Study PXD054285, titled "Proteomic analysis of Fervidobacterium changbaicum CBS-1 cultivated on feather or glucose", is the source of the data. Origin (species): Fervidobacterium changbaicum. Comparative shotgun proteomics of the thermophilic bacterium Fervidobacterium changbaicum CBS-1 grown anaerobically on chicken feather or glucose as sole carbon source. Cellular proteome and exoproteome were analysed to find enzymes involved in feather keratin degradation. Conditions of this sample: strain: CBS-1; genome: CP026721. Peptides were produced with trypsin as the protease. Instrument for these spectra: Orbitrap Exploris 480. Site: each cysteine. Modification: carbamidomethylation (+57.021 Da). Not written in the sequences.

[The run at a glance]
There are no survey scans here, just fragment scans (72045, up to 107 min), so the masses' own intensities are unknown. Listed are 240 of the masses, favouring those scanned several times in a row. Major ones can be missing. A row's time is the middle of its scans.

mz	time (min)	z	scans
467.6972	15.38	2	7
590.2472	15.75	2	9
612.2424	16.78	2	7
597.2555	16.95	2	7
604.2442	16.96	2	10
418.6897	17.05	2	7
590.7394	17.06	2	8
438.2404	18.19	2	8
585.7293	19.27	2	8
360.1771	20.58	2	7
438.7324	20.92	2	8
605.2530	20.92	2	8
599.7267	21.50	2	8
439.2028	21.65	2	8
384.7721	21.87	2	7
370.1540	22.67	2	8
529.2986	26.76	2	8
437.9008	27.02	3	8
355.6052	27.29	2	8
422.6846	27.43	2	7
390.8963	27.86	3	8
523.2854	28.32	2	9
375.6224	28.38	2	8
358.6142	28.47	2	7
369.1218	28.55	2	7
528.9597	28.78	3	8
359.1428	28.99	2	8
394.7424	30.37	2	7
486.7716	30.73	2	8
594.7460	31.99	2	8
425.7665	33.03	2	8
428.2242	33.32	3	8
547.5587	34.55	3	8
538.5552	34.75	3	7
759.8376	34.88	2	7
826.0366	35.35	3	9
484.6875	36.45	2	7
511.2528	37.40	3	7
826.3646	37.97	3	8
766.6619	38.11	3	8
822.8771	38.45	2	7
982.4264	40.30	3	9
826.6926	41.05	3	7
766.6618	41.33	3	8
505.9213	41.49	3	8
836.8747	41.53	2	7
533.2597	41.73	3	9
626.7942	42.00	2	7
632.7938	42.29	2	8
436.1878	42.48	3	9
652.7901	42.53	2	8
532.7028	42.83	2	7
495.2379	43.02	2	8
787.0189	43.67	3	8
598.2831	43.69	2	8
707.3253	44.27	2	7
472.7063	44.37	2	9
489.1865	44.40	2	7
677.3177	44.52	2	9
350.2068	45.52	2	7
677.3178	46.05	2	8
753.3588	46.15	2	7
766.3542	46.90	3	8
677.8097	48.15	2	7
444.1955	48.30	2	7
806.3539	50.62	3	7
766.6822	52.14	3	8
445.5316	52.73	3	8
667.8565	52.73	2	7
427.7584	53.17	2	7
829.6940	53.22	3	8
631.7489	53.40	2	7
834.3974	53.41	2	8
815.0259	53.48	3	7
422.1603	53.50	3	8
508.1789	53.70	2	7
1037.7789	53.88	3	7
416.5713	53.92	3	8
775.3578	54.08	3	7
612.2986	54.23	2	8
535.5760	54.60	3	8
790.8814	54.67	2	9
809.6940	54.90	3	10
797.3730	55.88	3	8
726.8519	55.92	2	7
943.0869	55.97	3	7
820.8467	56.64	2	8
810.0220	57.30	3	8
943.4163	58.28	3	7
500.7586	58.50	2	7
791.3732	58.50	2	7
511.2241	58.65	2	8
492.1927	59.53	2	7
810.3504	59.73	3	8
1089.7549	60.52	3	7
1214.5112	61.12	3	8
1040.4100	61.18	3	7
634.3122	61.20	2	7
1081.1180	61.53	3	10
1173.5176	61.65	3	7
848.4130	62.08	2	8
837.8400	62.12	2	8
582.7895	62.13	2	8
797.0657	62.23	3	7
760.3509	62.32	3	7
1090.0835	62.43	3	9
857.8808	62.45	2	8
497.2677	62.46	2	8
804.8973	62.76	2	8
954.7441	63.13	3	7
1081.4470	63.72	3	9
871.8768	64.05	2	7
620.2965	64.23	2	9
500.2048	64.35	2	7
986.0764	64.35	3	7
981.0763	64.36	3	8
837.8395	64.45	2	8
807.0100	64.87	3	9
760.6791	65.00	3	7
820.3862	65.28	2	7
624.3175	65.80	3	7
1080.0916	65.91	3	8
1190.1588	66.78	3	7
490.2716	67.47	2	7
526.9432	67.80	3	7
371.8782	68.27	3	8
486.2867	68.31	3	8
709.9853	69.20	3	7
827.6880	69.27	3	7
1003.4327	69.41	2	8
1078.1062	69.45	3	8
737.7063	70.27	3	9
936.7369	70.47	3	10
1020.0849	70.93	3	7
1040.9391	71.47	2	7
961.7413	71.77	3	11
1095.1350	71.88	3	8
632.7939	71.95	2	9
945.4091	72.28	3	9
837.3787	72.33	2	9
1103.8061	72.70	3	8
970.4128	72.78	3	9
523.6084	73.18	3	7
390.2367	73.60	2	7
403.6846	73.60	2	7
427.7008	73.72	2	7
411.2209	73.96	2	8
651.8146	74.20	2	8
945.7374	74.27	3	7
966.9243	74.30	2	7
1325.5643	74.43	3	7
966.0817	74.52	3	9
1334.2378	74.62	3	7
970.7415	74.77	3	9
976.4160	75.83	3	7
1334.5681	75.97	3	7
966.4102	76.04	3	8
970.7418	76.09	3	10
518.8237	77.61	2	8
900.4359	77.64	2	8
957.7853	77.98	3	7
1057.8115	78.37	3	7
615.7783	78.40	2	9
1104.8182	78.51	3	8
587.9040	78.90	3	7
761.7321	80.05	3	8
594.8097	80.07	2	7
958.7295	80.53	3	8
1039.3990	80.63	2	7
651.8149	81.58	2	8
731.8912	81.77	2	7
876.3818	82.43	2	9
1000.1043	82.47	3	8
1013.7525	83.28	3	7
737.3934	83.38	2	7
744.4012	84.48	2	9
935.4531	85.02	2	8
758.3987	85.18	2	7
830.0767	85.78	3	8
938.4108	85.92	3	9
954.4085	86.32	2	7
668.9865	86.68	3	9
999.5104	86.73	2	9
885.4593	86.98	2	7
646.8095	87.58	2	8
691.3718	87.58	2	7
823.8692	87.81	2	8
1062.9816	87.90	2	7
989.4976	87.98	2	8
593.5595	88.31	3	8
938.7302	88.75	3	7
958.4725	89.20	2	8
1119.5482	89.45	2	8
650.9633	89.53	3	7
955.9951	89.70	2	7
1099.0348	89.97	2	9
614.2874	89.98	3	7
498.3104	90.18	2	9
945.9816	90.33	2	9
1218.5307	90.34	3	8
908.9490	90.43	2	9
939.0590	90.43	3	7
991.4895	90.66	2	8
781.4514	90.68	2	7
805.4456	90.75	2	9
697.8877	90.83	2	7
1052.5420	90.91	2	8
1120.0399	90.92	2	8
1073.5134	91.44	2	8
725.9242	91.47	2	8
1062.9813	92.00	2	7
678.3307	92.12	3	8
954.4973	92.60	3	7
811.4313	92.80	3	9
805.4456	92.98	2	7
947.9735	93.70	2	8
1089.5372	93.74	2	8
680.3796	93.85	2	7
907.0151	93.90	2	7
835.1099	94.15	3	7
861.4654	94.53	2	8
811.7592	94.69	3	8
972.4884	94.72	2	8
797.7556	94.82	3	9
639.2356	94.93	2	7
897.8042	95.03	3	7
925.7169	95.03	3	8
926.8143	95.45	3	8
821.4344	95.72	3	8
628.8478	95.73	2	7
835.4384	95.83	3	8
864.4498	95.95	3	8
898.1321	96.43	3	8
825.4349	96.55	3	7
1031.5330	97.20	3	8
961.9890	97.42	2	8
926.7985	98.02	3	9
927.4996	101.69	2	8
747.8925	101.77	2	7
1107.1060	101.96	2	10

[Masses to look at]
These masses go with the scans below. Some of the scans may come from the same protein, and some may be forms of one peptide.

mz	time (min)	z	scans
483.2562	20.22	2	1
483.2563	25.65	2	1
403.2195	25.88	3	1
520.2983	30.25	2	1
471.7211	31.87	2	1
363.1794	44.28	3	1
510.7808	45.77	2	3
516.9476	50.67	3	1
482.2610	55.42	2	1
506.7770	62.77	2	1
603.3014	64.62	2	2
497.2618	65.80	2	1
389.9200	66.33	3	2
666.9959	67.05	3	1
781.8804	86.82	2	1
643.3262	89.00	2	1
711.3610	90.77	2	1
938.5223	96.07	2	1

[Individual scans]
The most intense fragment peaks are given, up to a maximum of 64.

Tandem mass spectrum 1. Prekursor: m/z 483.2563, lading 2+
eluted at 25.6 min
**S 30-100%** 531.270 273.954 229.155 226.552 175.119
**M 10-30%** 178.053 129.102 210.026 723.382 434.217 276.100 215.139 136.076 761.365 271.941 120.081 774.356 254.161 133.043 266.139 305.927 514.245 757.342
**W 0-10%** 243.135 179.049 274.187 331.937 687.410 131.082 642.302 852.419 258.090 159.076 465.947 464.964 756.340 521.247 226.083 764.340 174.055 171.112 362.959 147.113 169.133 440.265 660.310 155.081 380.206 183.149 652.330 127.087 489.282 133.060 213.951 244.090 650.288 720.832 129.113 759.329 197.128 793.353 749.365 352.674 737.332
Ranked matches:
#1 LEAYSQVR - very likely, 90%
Ion assignments:
175.119,y1
274.187,y2
489.282,y4
652.330,y5
723.382,y6
852.419,y7
243.135,b2
774.356,b7-NH3
215.139,a2
129.113,imm R
136.076,imm Y

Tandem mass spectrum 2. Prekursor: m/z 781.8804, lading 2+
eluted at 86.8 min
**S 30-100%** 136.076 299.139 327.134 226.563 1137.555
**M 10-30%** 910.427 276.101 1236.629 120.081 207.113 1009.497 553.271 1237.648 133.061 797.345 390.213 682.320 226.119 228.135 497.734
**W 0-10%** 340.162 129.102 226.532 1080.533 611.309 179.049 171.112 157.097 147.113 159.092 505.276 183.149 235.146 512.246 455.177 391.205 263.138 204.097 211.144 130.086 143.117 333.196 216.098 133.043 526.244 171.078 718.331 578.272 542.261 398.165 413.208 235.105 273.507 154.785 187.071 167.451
Ranked matches:
#1 YYVGAVLDEYGWK - near certain, 99%
Ion assignments:
147.113,y1
390.213,y3
553.271,y4
682.320,y5
797.345,y6
910.427,y7
1009.497,y8
1080.533,y9
1137.555,y10
1236.629,y11
327.134,b2
129.102,y1-H2O
130.086,y1-NH3
299.139,a2
143.117,internal AV-CO
157.097,internal VG
171.112,internal AV
228.135,internal VGA
235.146,internal YV-CO
263.138,internal YV
136.076,imm Y
159.092,imm W

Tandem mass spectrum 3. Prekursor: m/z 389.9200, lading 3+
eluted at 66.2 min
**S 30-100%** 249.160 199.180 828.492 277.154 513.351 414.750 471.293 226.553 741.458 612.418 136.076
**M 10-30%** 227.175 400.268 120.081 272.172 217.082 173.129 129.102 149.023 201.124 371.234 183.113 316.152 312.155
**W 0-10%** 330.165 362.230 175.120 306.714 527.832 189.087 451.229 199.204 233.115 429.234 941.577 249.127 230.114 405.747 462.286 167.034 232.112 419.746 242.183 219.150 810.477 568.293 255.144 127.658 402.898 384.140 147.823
Ranked matches:
#1 LLLSEVLKPR - near certain, 99%
Ion assignments:
175.120,y1
272.172,y2
400.268,y3
513.351,y4
612.418,y5
306.714,y5++
741.458,y6
371.234,y6++
828.492,y7
414.750,y7++
941.577,y8
471.293,y8++
527.832,y9++
227.175,b2
255.144,y2-NH3
362.230,y6-H2O++
810.477,y7-H2O
405.747,y7-H2O++
462.286,y8-H2O++
199.180,a2
173.129,internal LS-CO
183.113,internal LS-H2O
189.087,internal SE-CO
201.124,internal LS
217.082,internal SE
312.155,internal LSE-H2O
316.152,internal SEV
330.165,internal LSE
429.234,internal LSEV

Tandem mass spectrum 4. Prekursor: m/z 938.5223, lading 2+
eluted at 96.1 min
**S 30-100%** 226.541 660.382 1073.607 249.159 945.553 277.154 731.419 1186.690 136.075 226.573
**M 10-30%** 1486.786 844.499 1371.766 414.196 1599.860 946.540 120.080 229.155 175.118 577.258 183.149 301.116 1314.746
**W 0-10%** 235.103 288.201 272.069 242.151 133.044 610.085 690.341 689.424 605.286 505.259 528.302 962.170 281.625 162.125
Ranked matches:
#1 IYIDGQLQTLAPFQLR - near certain, 99%
Ion assignments:
175.118,y1
288.201,y2
660.382,y5
731.419,y6
844.499,y7
945.553,y8
1073.607,y9
1186.690,y10
1314.746,y11
1371.766,y12
1486.786,y13
1599.860,y14
277.154,b2
505.259,b4
690.341,b6
528.302,y9-H2O++
249.159,a2
242.151,internal QL
414.196,internal IDGQ
120.080,imm F
136.075,imm Y

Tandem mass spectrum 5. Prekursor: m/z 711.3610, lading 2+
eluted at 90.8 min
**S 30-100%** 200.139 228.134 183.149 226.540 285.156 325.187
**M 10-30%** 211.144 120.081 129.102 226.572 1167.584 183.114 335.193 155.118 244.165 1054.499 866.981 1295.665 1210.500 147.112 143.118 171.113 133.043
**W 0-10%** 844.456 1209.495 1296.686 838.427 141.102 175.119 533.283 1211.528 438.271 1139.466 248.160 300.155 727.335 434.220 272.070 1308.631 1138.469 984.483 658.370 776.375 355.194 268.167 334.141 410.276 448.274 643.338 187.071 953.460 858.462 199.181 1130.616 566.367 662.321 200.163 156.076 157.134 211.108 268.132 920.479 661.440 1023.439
Ranked matches:
#1 IGEFMWSVVEPK - very likely, 90%
Ion assignments:
147.112,y1
244.165,y2
658.370,y6
844.456,y7
1308.631,y11
171.113,b2
300.155,b3
129.102,y1-H2O
355.194,y3-H2O
143.118,a2
120.081,imm F
Probable second peptide in the scan: NIGIPLNLKLTDFNEISTK, 3+, precursor 710.73. Ions: b2 228.134, y2 248.160, b3 285.156, y3 335.193, y4 448.274, y7 838.427, y8 953.460, y9 1054.499, y10 1167.584

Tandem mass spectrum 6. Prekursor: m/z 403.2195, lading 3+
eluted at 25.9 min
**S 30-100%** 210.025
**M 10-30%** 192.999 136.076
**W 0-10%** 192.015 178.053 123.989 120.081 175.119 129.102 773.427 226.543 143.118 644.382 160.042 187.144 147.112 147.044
Ranked matches:
#1 YGTLENLNKR - very likely, 90%
Ion assignments:
175.119,y1
644.382,y5
773.427,y6
136.076,imm Y

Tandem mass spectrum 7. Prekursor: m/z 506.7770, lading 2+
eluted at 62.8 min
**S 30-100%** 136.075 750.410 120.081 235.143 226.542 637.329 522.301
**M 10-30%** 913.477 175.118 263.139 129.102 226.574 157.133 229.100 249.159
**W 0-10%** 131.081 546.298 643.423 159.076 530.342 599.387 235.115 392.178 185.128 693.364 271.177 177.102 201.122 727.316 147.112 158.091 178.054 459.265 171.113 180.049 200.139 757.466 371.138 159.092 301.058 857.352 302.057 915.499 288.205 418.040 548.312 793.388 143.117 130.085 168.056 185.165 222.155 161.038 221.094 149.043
Ranked matches:
#1 VYLDYALR - near certain, 99%
Ion assignments:
175.118,y1
288.205,y2
522.301,y4
637.329,y5
750.410,y6
913.477,y7
263.139,b2
158.091,y1-NH3
271.177,y2-NH3
235.143,a2
157.133,internal AL-CO
185.128,internal AL
392.178,internal YLD
136.075,imm Y

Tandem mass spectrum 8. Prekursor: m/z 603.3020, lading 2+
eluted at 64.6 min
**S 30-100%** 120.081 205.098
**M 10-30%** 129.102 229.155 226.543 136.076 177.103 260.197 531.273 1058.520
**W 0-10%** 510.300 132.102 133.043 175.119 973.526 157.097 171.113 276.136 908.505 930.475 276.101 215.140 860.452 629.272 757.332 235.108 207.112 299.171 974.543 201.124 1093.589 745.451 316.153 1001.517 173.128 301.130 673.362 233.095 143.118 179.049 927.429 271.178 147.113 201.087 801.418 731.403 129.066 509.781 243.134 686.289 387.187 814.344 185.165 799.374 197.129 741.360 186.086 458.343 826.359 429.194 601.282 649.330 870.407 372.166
Ranked matches:
#1 FGAEQYHAGLL - near certain, 99%
Ion assignments:
132.102,y1
510.300,y5
673.362,y6
801.418,y7
930.475,y8
1001.517,y9
1058.520,y10
205.098,b2
276.136,b3
177.103,a2
129.066,internal GA
143.118,internal GL-CO
171.113,internal GL
201.087,internal AE
301.130,internal YH
372.166,internal YHA
120.081,imm F
136.076,imm Y

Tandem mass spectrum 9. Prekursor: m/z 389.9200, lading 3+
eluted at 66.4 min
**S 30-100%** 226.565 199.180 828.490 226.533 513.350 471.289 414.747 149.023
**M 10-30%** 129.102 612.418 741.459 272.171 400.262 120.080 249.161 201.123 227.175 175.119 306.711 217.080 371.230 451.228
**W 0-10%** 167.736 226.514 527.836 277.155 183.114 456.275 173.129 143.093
Same precursor as scan 3 and at about the same time. The peaks in common include that scan's y5, y5++, y6, y6++, y7, y7++, y8++ and y9++.
Ranked matches:
#1 LLLSEVLKPR - near certain, 99%
Ion assignments:
175.119,y1
272.171,y2
400.262,y3
513.350,y4
612.418,y5
306.711,y5++
741.459,y6
371.230,y6++
828.490,y7
414.747,y7++
471.289,y8++
527.836,y9++
227.175,b2
199.180,a2
173.129,internal LS-CO
183.114,internal LS-H2O
201.123,internal LS
217.080,internal SE

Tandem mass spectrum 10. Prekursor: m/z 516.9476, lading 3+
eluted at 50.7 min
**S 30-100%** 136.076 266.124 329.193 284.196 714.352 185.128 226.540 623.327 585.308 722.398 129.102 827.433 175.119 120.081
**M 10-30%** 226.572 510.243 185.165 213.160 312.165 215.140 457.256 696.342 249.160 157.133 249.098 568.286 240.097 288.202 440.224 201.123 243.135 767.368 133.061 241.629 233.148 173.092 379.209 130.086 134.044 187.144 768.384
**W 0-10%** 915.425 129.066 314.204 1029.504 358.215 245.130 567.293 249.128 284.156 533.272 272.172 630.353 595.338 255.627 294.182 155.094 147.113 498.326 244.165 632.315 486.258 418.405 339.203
Ranked matches:
#1 HQPFLVIEQQPGR - near certain, 99%
Ion assignments:
175.119,y1
329.193,y3
457.256,y4
585.308,y5
714.352,y6
827.433,y7
266.124,b2
510.243,b4
255.627,b4++
623.327,b5
312.165,b5++
722.398,b6
440.224,y4-NH3
568.286,y5-NH3
696.342,y6-H2O
249.098,b2-NH3
595.338,a5
185.165,internal LV-CO
213.160,internal LV
215.140,internal IE-CO
243.135,internal IE
245.130,internal PF
120.081,imm F

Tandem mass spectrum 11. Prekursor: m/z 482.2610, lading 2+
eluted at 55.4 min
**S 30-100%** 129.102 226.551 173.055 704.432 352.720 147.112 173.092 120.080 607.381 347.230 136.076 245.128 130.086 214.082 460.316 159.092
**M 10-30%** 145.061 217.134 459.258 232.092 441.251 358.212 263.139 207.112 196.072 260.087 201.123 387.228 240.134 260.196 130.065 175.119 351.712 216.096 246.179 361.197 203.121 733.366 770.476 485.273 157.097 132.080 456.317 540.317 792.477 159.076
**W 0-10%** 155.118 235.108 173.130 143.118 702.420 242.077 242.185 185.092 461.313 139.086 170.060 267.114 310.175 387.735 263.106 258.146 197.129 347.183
Ranked matches:
#1 DGSPFITVK - near certain, 99%
Ion assignments:
147.112,y1
246.179,y2
347.230,y3
460.316,y4
607.381,y5
704.432,y6
352.720,y6++
173.055,b2
260.087,b3
129.102,y1-H2O
130.086,y1-NH3
387.228,y7-H2O++
242.077,b3-H2O
145.061,a2
232.092,a3
157.097,internal SP-CO
173.130,internal TV-CO
185.092,internal SP
201.123,internal TV
217.134,internal PF-CO
245.128,internal PF
358.212,internal PFI
459.258,internal PFIT
120.080,imm F

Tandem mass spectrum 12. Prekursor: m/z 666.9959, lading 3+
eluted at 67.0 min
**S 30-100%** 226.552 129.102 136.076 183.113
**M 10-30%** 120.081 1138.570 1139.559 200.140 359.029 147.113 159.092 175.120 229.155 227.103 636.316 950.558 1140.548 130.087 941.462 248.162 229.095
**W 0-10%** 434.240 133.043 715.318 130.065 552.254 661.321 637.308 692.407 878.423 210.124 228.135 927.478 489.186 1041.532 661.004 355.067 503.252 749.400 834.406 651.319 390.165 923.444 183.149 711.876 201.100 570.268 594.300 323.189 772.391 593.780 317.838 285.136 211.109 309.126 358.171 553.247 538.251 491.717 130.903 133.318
Ranked matches:
#1 QVNNNYKPEYLAMWTK - near certain, 99%
Ion assignments:
147.113,y1
248.162,y2
434.240,y3
636.316,y5
749.400,y6
1138.570,y9
772.391,y12++
228.135,b2
570.268,b5
129.102,y1-H2O
130.087,y1-NH3
210.124,b2-H2O
211.109,b2-NH3
552.254,b5-H2O
553.247,b5-NH3
715.318,b6-H2O
941.462,b8-NH3
200.140,a2
661.004,prec-H2O+++
661.321,prec-NH3+++
390.165,internal PEY
503.252,internal PEYL
136.076,imm Y
159.092,imm W

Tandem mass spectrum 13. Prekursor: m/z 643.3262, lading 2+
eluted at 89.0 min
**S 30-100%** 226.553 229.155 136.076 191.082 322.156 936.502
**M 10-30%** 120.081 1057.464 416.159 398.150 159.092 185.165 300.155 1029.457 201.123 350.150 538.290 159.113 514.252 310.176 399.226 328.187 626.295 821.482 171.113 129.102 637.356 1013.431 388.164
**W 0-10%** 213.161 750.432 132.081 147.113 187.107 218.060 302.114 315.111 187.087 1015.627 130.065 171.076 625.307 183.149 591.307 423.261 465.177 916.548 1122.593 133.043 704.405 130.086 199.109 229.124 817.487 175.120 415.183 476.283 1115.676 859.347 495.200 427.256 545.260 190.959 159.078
Ranked matches:
#1 YWDALVDIYK - near certain, 99%
Ion assignments:
147.113,y1
310.176,y2
423.261,y3
538.290,y4
637.356,y5
750.432,y6
821.482,y7
936.502,y8
1122.593,y9
350.150,b2
465.177,b3
129.102,y1-H2O
130.086,y1-NH3
322.156,a2
300.155,internal DAL
328.187,internal LVD
399.226,internal DALV
136.076,imm Y
159.092,imm W

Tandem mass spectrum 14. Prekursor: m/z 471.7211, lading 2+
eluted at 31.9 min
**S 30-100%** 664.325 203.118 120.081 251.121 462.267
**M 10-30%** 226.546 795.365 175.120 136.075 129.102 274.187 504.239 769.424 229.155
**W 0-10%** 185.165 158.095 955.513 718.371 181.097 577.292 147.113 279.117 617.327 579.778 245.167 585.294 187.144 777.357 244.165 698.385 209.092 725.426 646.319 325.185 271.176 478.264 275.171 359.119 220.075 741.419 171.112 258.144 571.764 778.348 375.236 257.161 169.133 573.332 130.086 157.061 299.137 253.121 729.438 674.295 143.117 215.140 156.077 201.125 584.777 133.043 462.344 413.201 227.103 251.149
Ranked matches:
#1 FMSDSSIR - near certain, 99%
Ion assignments:
175.120,y1
375.236,y3
462.267,y4
577.292,y5
664.325,y6
795.365,y7
279.117,b2
158.095,y1-NH3
271.176,y2-NH3
646.319,y6-H2O
777.357,y7-H2O
778.348,y7-NH3
251.121,a2
201.125,internal SI
120.081,imm F

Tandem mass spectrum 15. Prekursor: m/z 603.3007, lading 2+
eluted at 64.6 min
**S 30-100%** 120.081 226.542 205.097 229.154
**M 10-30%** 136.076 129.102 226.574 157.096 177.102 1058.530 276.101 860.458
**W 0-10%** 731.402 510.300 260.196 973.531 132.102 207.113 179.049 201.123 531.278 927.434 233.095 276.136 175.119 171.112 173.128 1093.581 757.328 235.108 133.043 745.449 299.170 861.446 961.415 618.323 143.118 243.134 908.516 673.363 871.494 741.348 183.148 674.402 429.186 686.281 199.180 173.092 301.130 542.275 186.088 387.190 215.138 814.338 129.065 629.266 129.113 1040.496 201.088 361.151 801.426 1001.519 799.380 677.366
The same precursor as scan 8 and at about the same time. Shared peaks include scan 8's b2, b3, y1, y5, y6, y7, y9 and y10.
Ranked matches:
#1 FGAEQYHAGLL - near certain, 99%
Ion assignments:
132.102,y1
510.300,y5
673.363,y6
801.426,y7
1001.519,y9
1058.530,y10
205.097,b2
276.136,b3
961.415,b9
177.102,a2
429.186,internal QYH
120.081,imm F
136.076,imm Y

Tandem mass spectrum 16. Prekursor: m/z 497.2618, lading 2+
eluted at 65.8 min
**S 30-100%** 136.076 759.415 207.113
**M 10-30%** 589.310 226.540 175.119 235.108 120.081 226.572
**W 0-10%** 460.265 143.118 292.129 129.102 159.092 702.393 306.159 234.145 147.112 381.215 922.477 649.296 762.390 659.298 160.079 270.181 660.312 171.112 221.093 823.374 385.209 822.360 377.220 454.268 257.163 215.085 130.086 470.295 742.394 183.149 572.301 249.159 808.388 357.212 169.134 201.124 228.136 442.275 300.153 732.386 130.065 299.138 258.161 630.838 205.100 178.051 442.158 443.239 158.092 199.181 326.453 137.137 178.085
Ranked matches:
#1 AYGIEWVR - near certain, 99%
Ion assignments:
175.119,y1
460.265,y3
589.310,y4
702.393,y5
759.415,y6
922.477,y7
235.108,b2
292.129,b3
158.092,y1-NH3
257.163,y2-NH3
443.239,y3-NH3
742.394,y6-NH3
207.113,a2
143.118,internal GI-CO
171.112,internal GI
221.093,internal YG
300.153,internal GIE
136.076,imm Y
159.092,imm W

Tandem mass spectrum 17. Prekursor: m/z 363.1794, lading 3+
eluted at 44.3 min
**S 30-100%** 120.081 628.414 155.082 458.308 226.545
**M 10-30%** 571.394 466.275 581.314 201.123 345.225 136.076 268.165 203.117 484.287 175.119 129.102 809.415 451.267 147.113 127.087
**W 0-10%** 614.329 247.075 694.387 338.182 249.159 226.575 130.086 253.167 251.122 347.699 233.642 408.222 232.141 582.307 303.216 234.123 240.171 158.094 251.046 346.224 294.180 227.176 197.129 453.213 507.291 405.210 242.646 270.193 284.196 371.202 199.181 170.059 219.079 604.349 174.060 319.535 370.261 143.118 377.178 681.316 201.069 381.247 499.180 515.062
Ranked matches:
#1 FMDLDYRK - near certain, 99%
Ion assignments:
147.113,y1
303.216,y2
466.275,y3
233.642,y3++
581.314,y4
694.387,y5
347.699,y5++
809.415,y6
405.210,y6++
129.102,y1-H2O
130.086,y1-NH3
251.122,a2
120.081,imm F
136.076,imm Y

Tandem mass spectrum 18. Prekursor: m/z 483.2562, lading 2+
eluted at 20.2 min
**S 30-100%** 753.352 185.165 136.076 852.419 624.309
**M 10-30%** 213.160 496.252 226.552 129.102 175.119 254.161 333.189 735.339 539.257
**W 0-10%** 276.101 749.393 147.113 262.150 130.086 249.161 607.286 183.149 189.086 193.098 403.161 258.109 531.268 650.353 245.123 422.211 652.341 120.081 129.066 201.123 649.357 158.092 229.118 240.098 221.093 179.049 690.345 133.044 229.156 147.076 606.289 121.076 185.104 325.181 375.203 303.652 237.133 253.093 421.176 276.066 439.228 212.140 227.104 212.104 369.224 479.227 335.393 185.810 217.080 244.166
Ranked matches:
#1 IVEQYASR - near certain, 99%
Ion assignments:
175.119,y1
262.150,y2
333.189,y3
496.252,y4
624.309,y5
753.352,y6
852.419,y7
213.160,b2
158.092,y1-NH3
245.123,y2-NH3
479.227,y4-NH3
607.286,y5-NH3
303.652,y5-H2O++
735.339,y6-H2O
185.165,a2
201.123,internal VE-CO
229.118,internal VE
240.098,internal EQ-H2O
258.109,internal EQ
136.076,imm Y

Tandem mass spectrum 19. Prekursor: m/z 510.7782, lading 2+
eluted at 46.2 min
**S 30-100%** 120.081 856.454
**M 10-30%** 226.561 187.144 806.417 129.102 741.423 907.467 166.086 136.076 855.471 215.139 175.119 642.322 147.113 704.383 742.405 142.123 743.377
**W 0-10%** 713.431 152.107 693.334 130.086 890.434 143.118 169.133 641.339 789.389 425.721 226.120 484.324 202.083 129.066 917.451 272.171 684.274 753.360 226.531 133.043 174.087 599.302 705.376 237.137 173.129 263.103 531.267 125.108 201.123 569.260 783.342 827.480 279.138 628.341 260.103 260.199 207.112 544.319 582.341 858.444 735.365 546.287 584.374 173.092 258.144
Ranked matches:
#1 LTIRQENF - very likely, 95%
Ion assignments:
166.086,y1
693.334,y5
806.417,y6
907.467,y7
215.139,b2
484.324,b4
741.423,b6
855.471,b7
263.103,y2-NH3
789.389,y6-NH3
890.434,y7-NH3
187.144,a2
713.431,a6
827.480,a7
120.081,imm F

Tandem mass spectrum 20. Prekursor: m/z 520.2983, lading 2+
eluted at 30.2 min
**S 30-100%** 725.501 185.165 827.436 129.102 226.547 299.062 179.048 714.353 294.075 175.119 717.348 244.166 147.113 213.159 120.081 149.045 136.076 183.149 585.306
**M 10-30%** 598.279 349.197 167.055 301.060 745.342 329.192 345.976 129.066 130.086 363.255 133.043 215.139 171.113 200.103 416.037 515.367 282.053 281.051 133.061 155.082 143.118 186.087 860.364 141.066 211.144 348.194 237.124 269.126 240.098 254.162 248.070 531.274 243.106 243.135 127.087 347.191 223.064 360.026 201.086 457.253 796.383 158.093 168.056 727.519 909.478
Against scan 10, this peptide measures about 509.24 Da lighter. Shared peaks include scan 10's y1, y3, y4, y5, y6 and y7. Moved by the same mass: that scan's b6 to 213.159 (b2 here).
Ranked matches:
#1 LVIEQQPGR - near certain, 99%
Ion assignments:
175.119,y1
329.192,y3
457.253,y4
585.306,y5
714.353,y6
827.436,y7
213.159,b2
158.093,y1-NH3
909.478,y8-NH3
185.165,a2

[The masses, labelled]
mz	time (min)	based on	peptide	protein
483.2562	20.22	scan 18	IVEQYASR	Beta-galactosidase (A0AAE6CD26)
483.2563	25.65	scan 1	LEAYSQVR	Beta-galactosidase (A0AAE6CD26)
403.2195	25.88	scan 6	YGTLENLNKR	Beta-galactosidase (A0AAE6CD26)
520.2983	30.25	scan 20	LVIEQQPGR	Beta-galactosidase (A0AAE6CD26)
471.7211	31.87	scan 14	FMSDSSIR	Beta-galactosidase (A0AAE6CD26)
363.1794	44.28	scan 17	FMDLDYRK	Beta-galactosidase (A0AAE6CD26)
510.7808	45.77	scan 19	LTIRQENF	Beta-galactosidase (A0AAE6CD26)
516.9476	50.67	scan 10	HQPFLVIEQQPGR	Beta-galactosidase (A0AAE6CD26)
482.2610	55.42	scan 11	DGSPFITVK	Beta-galactosidase (A0AAE6CD26)
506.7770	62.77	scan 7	VYLDYALR	Beta-galactosidase (A0AAE6CD26)
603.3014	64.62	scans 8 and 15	FGAEQYHAGLL	Beta-galactosidase (A0AAE6CD26)
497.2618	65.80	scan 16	AYGIEWVR	Beta-galactosidase (A0AAE6CD26)
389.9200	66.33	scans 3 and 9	LLLSEVLKPR	Beta-galactosidase (A0AAE6CD26)
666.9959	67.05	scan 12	QVNNNYKPEYLAMWTK	Beta-galactosidase (A0AAE6CD26)
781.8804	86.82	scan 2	YYVGAVLDEYGWK	Beta-galactosidase (A0AAE6CD26)
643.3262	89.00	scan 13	YWDALVDIYK	Beta-galactosidase (A0AAE6CD26)
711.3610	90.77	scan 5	IGEFMWSVVEPK	Beta-galactosidase (A0AAE6CD26)
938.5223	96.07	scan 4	IYIDGQLQTLAPFQLR	Beta-galactosidase (A0AAE6CD26)

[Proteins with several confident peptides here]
- Scans 1, 2, 3, 4, 5, 6, 7, 8, 9, 10, 11, 12, 13, 14, 15, 16, 17, 18, 19 and 20: 18 peptides of Beta-galactosidase (CBS1_01795, A0AAE6CD26). These scans cover residues 27-46, 113-128, 167-176, 213-220, 245-252, 288-300, 305-320, 340-350, 360-367, 403-412, 530-538, 542-564 and 595-618 of its 618 residues.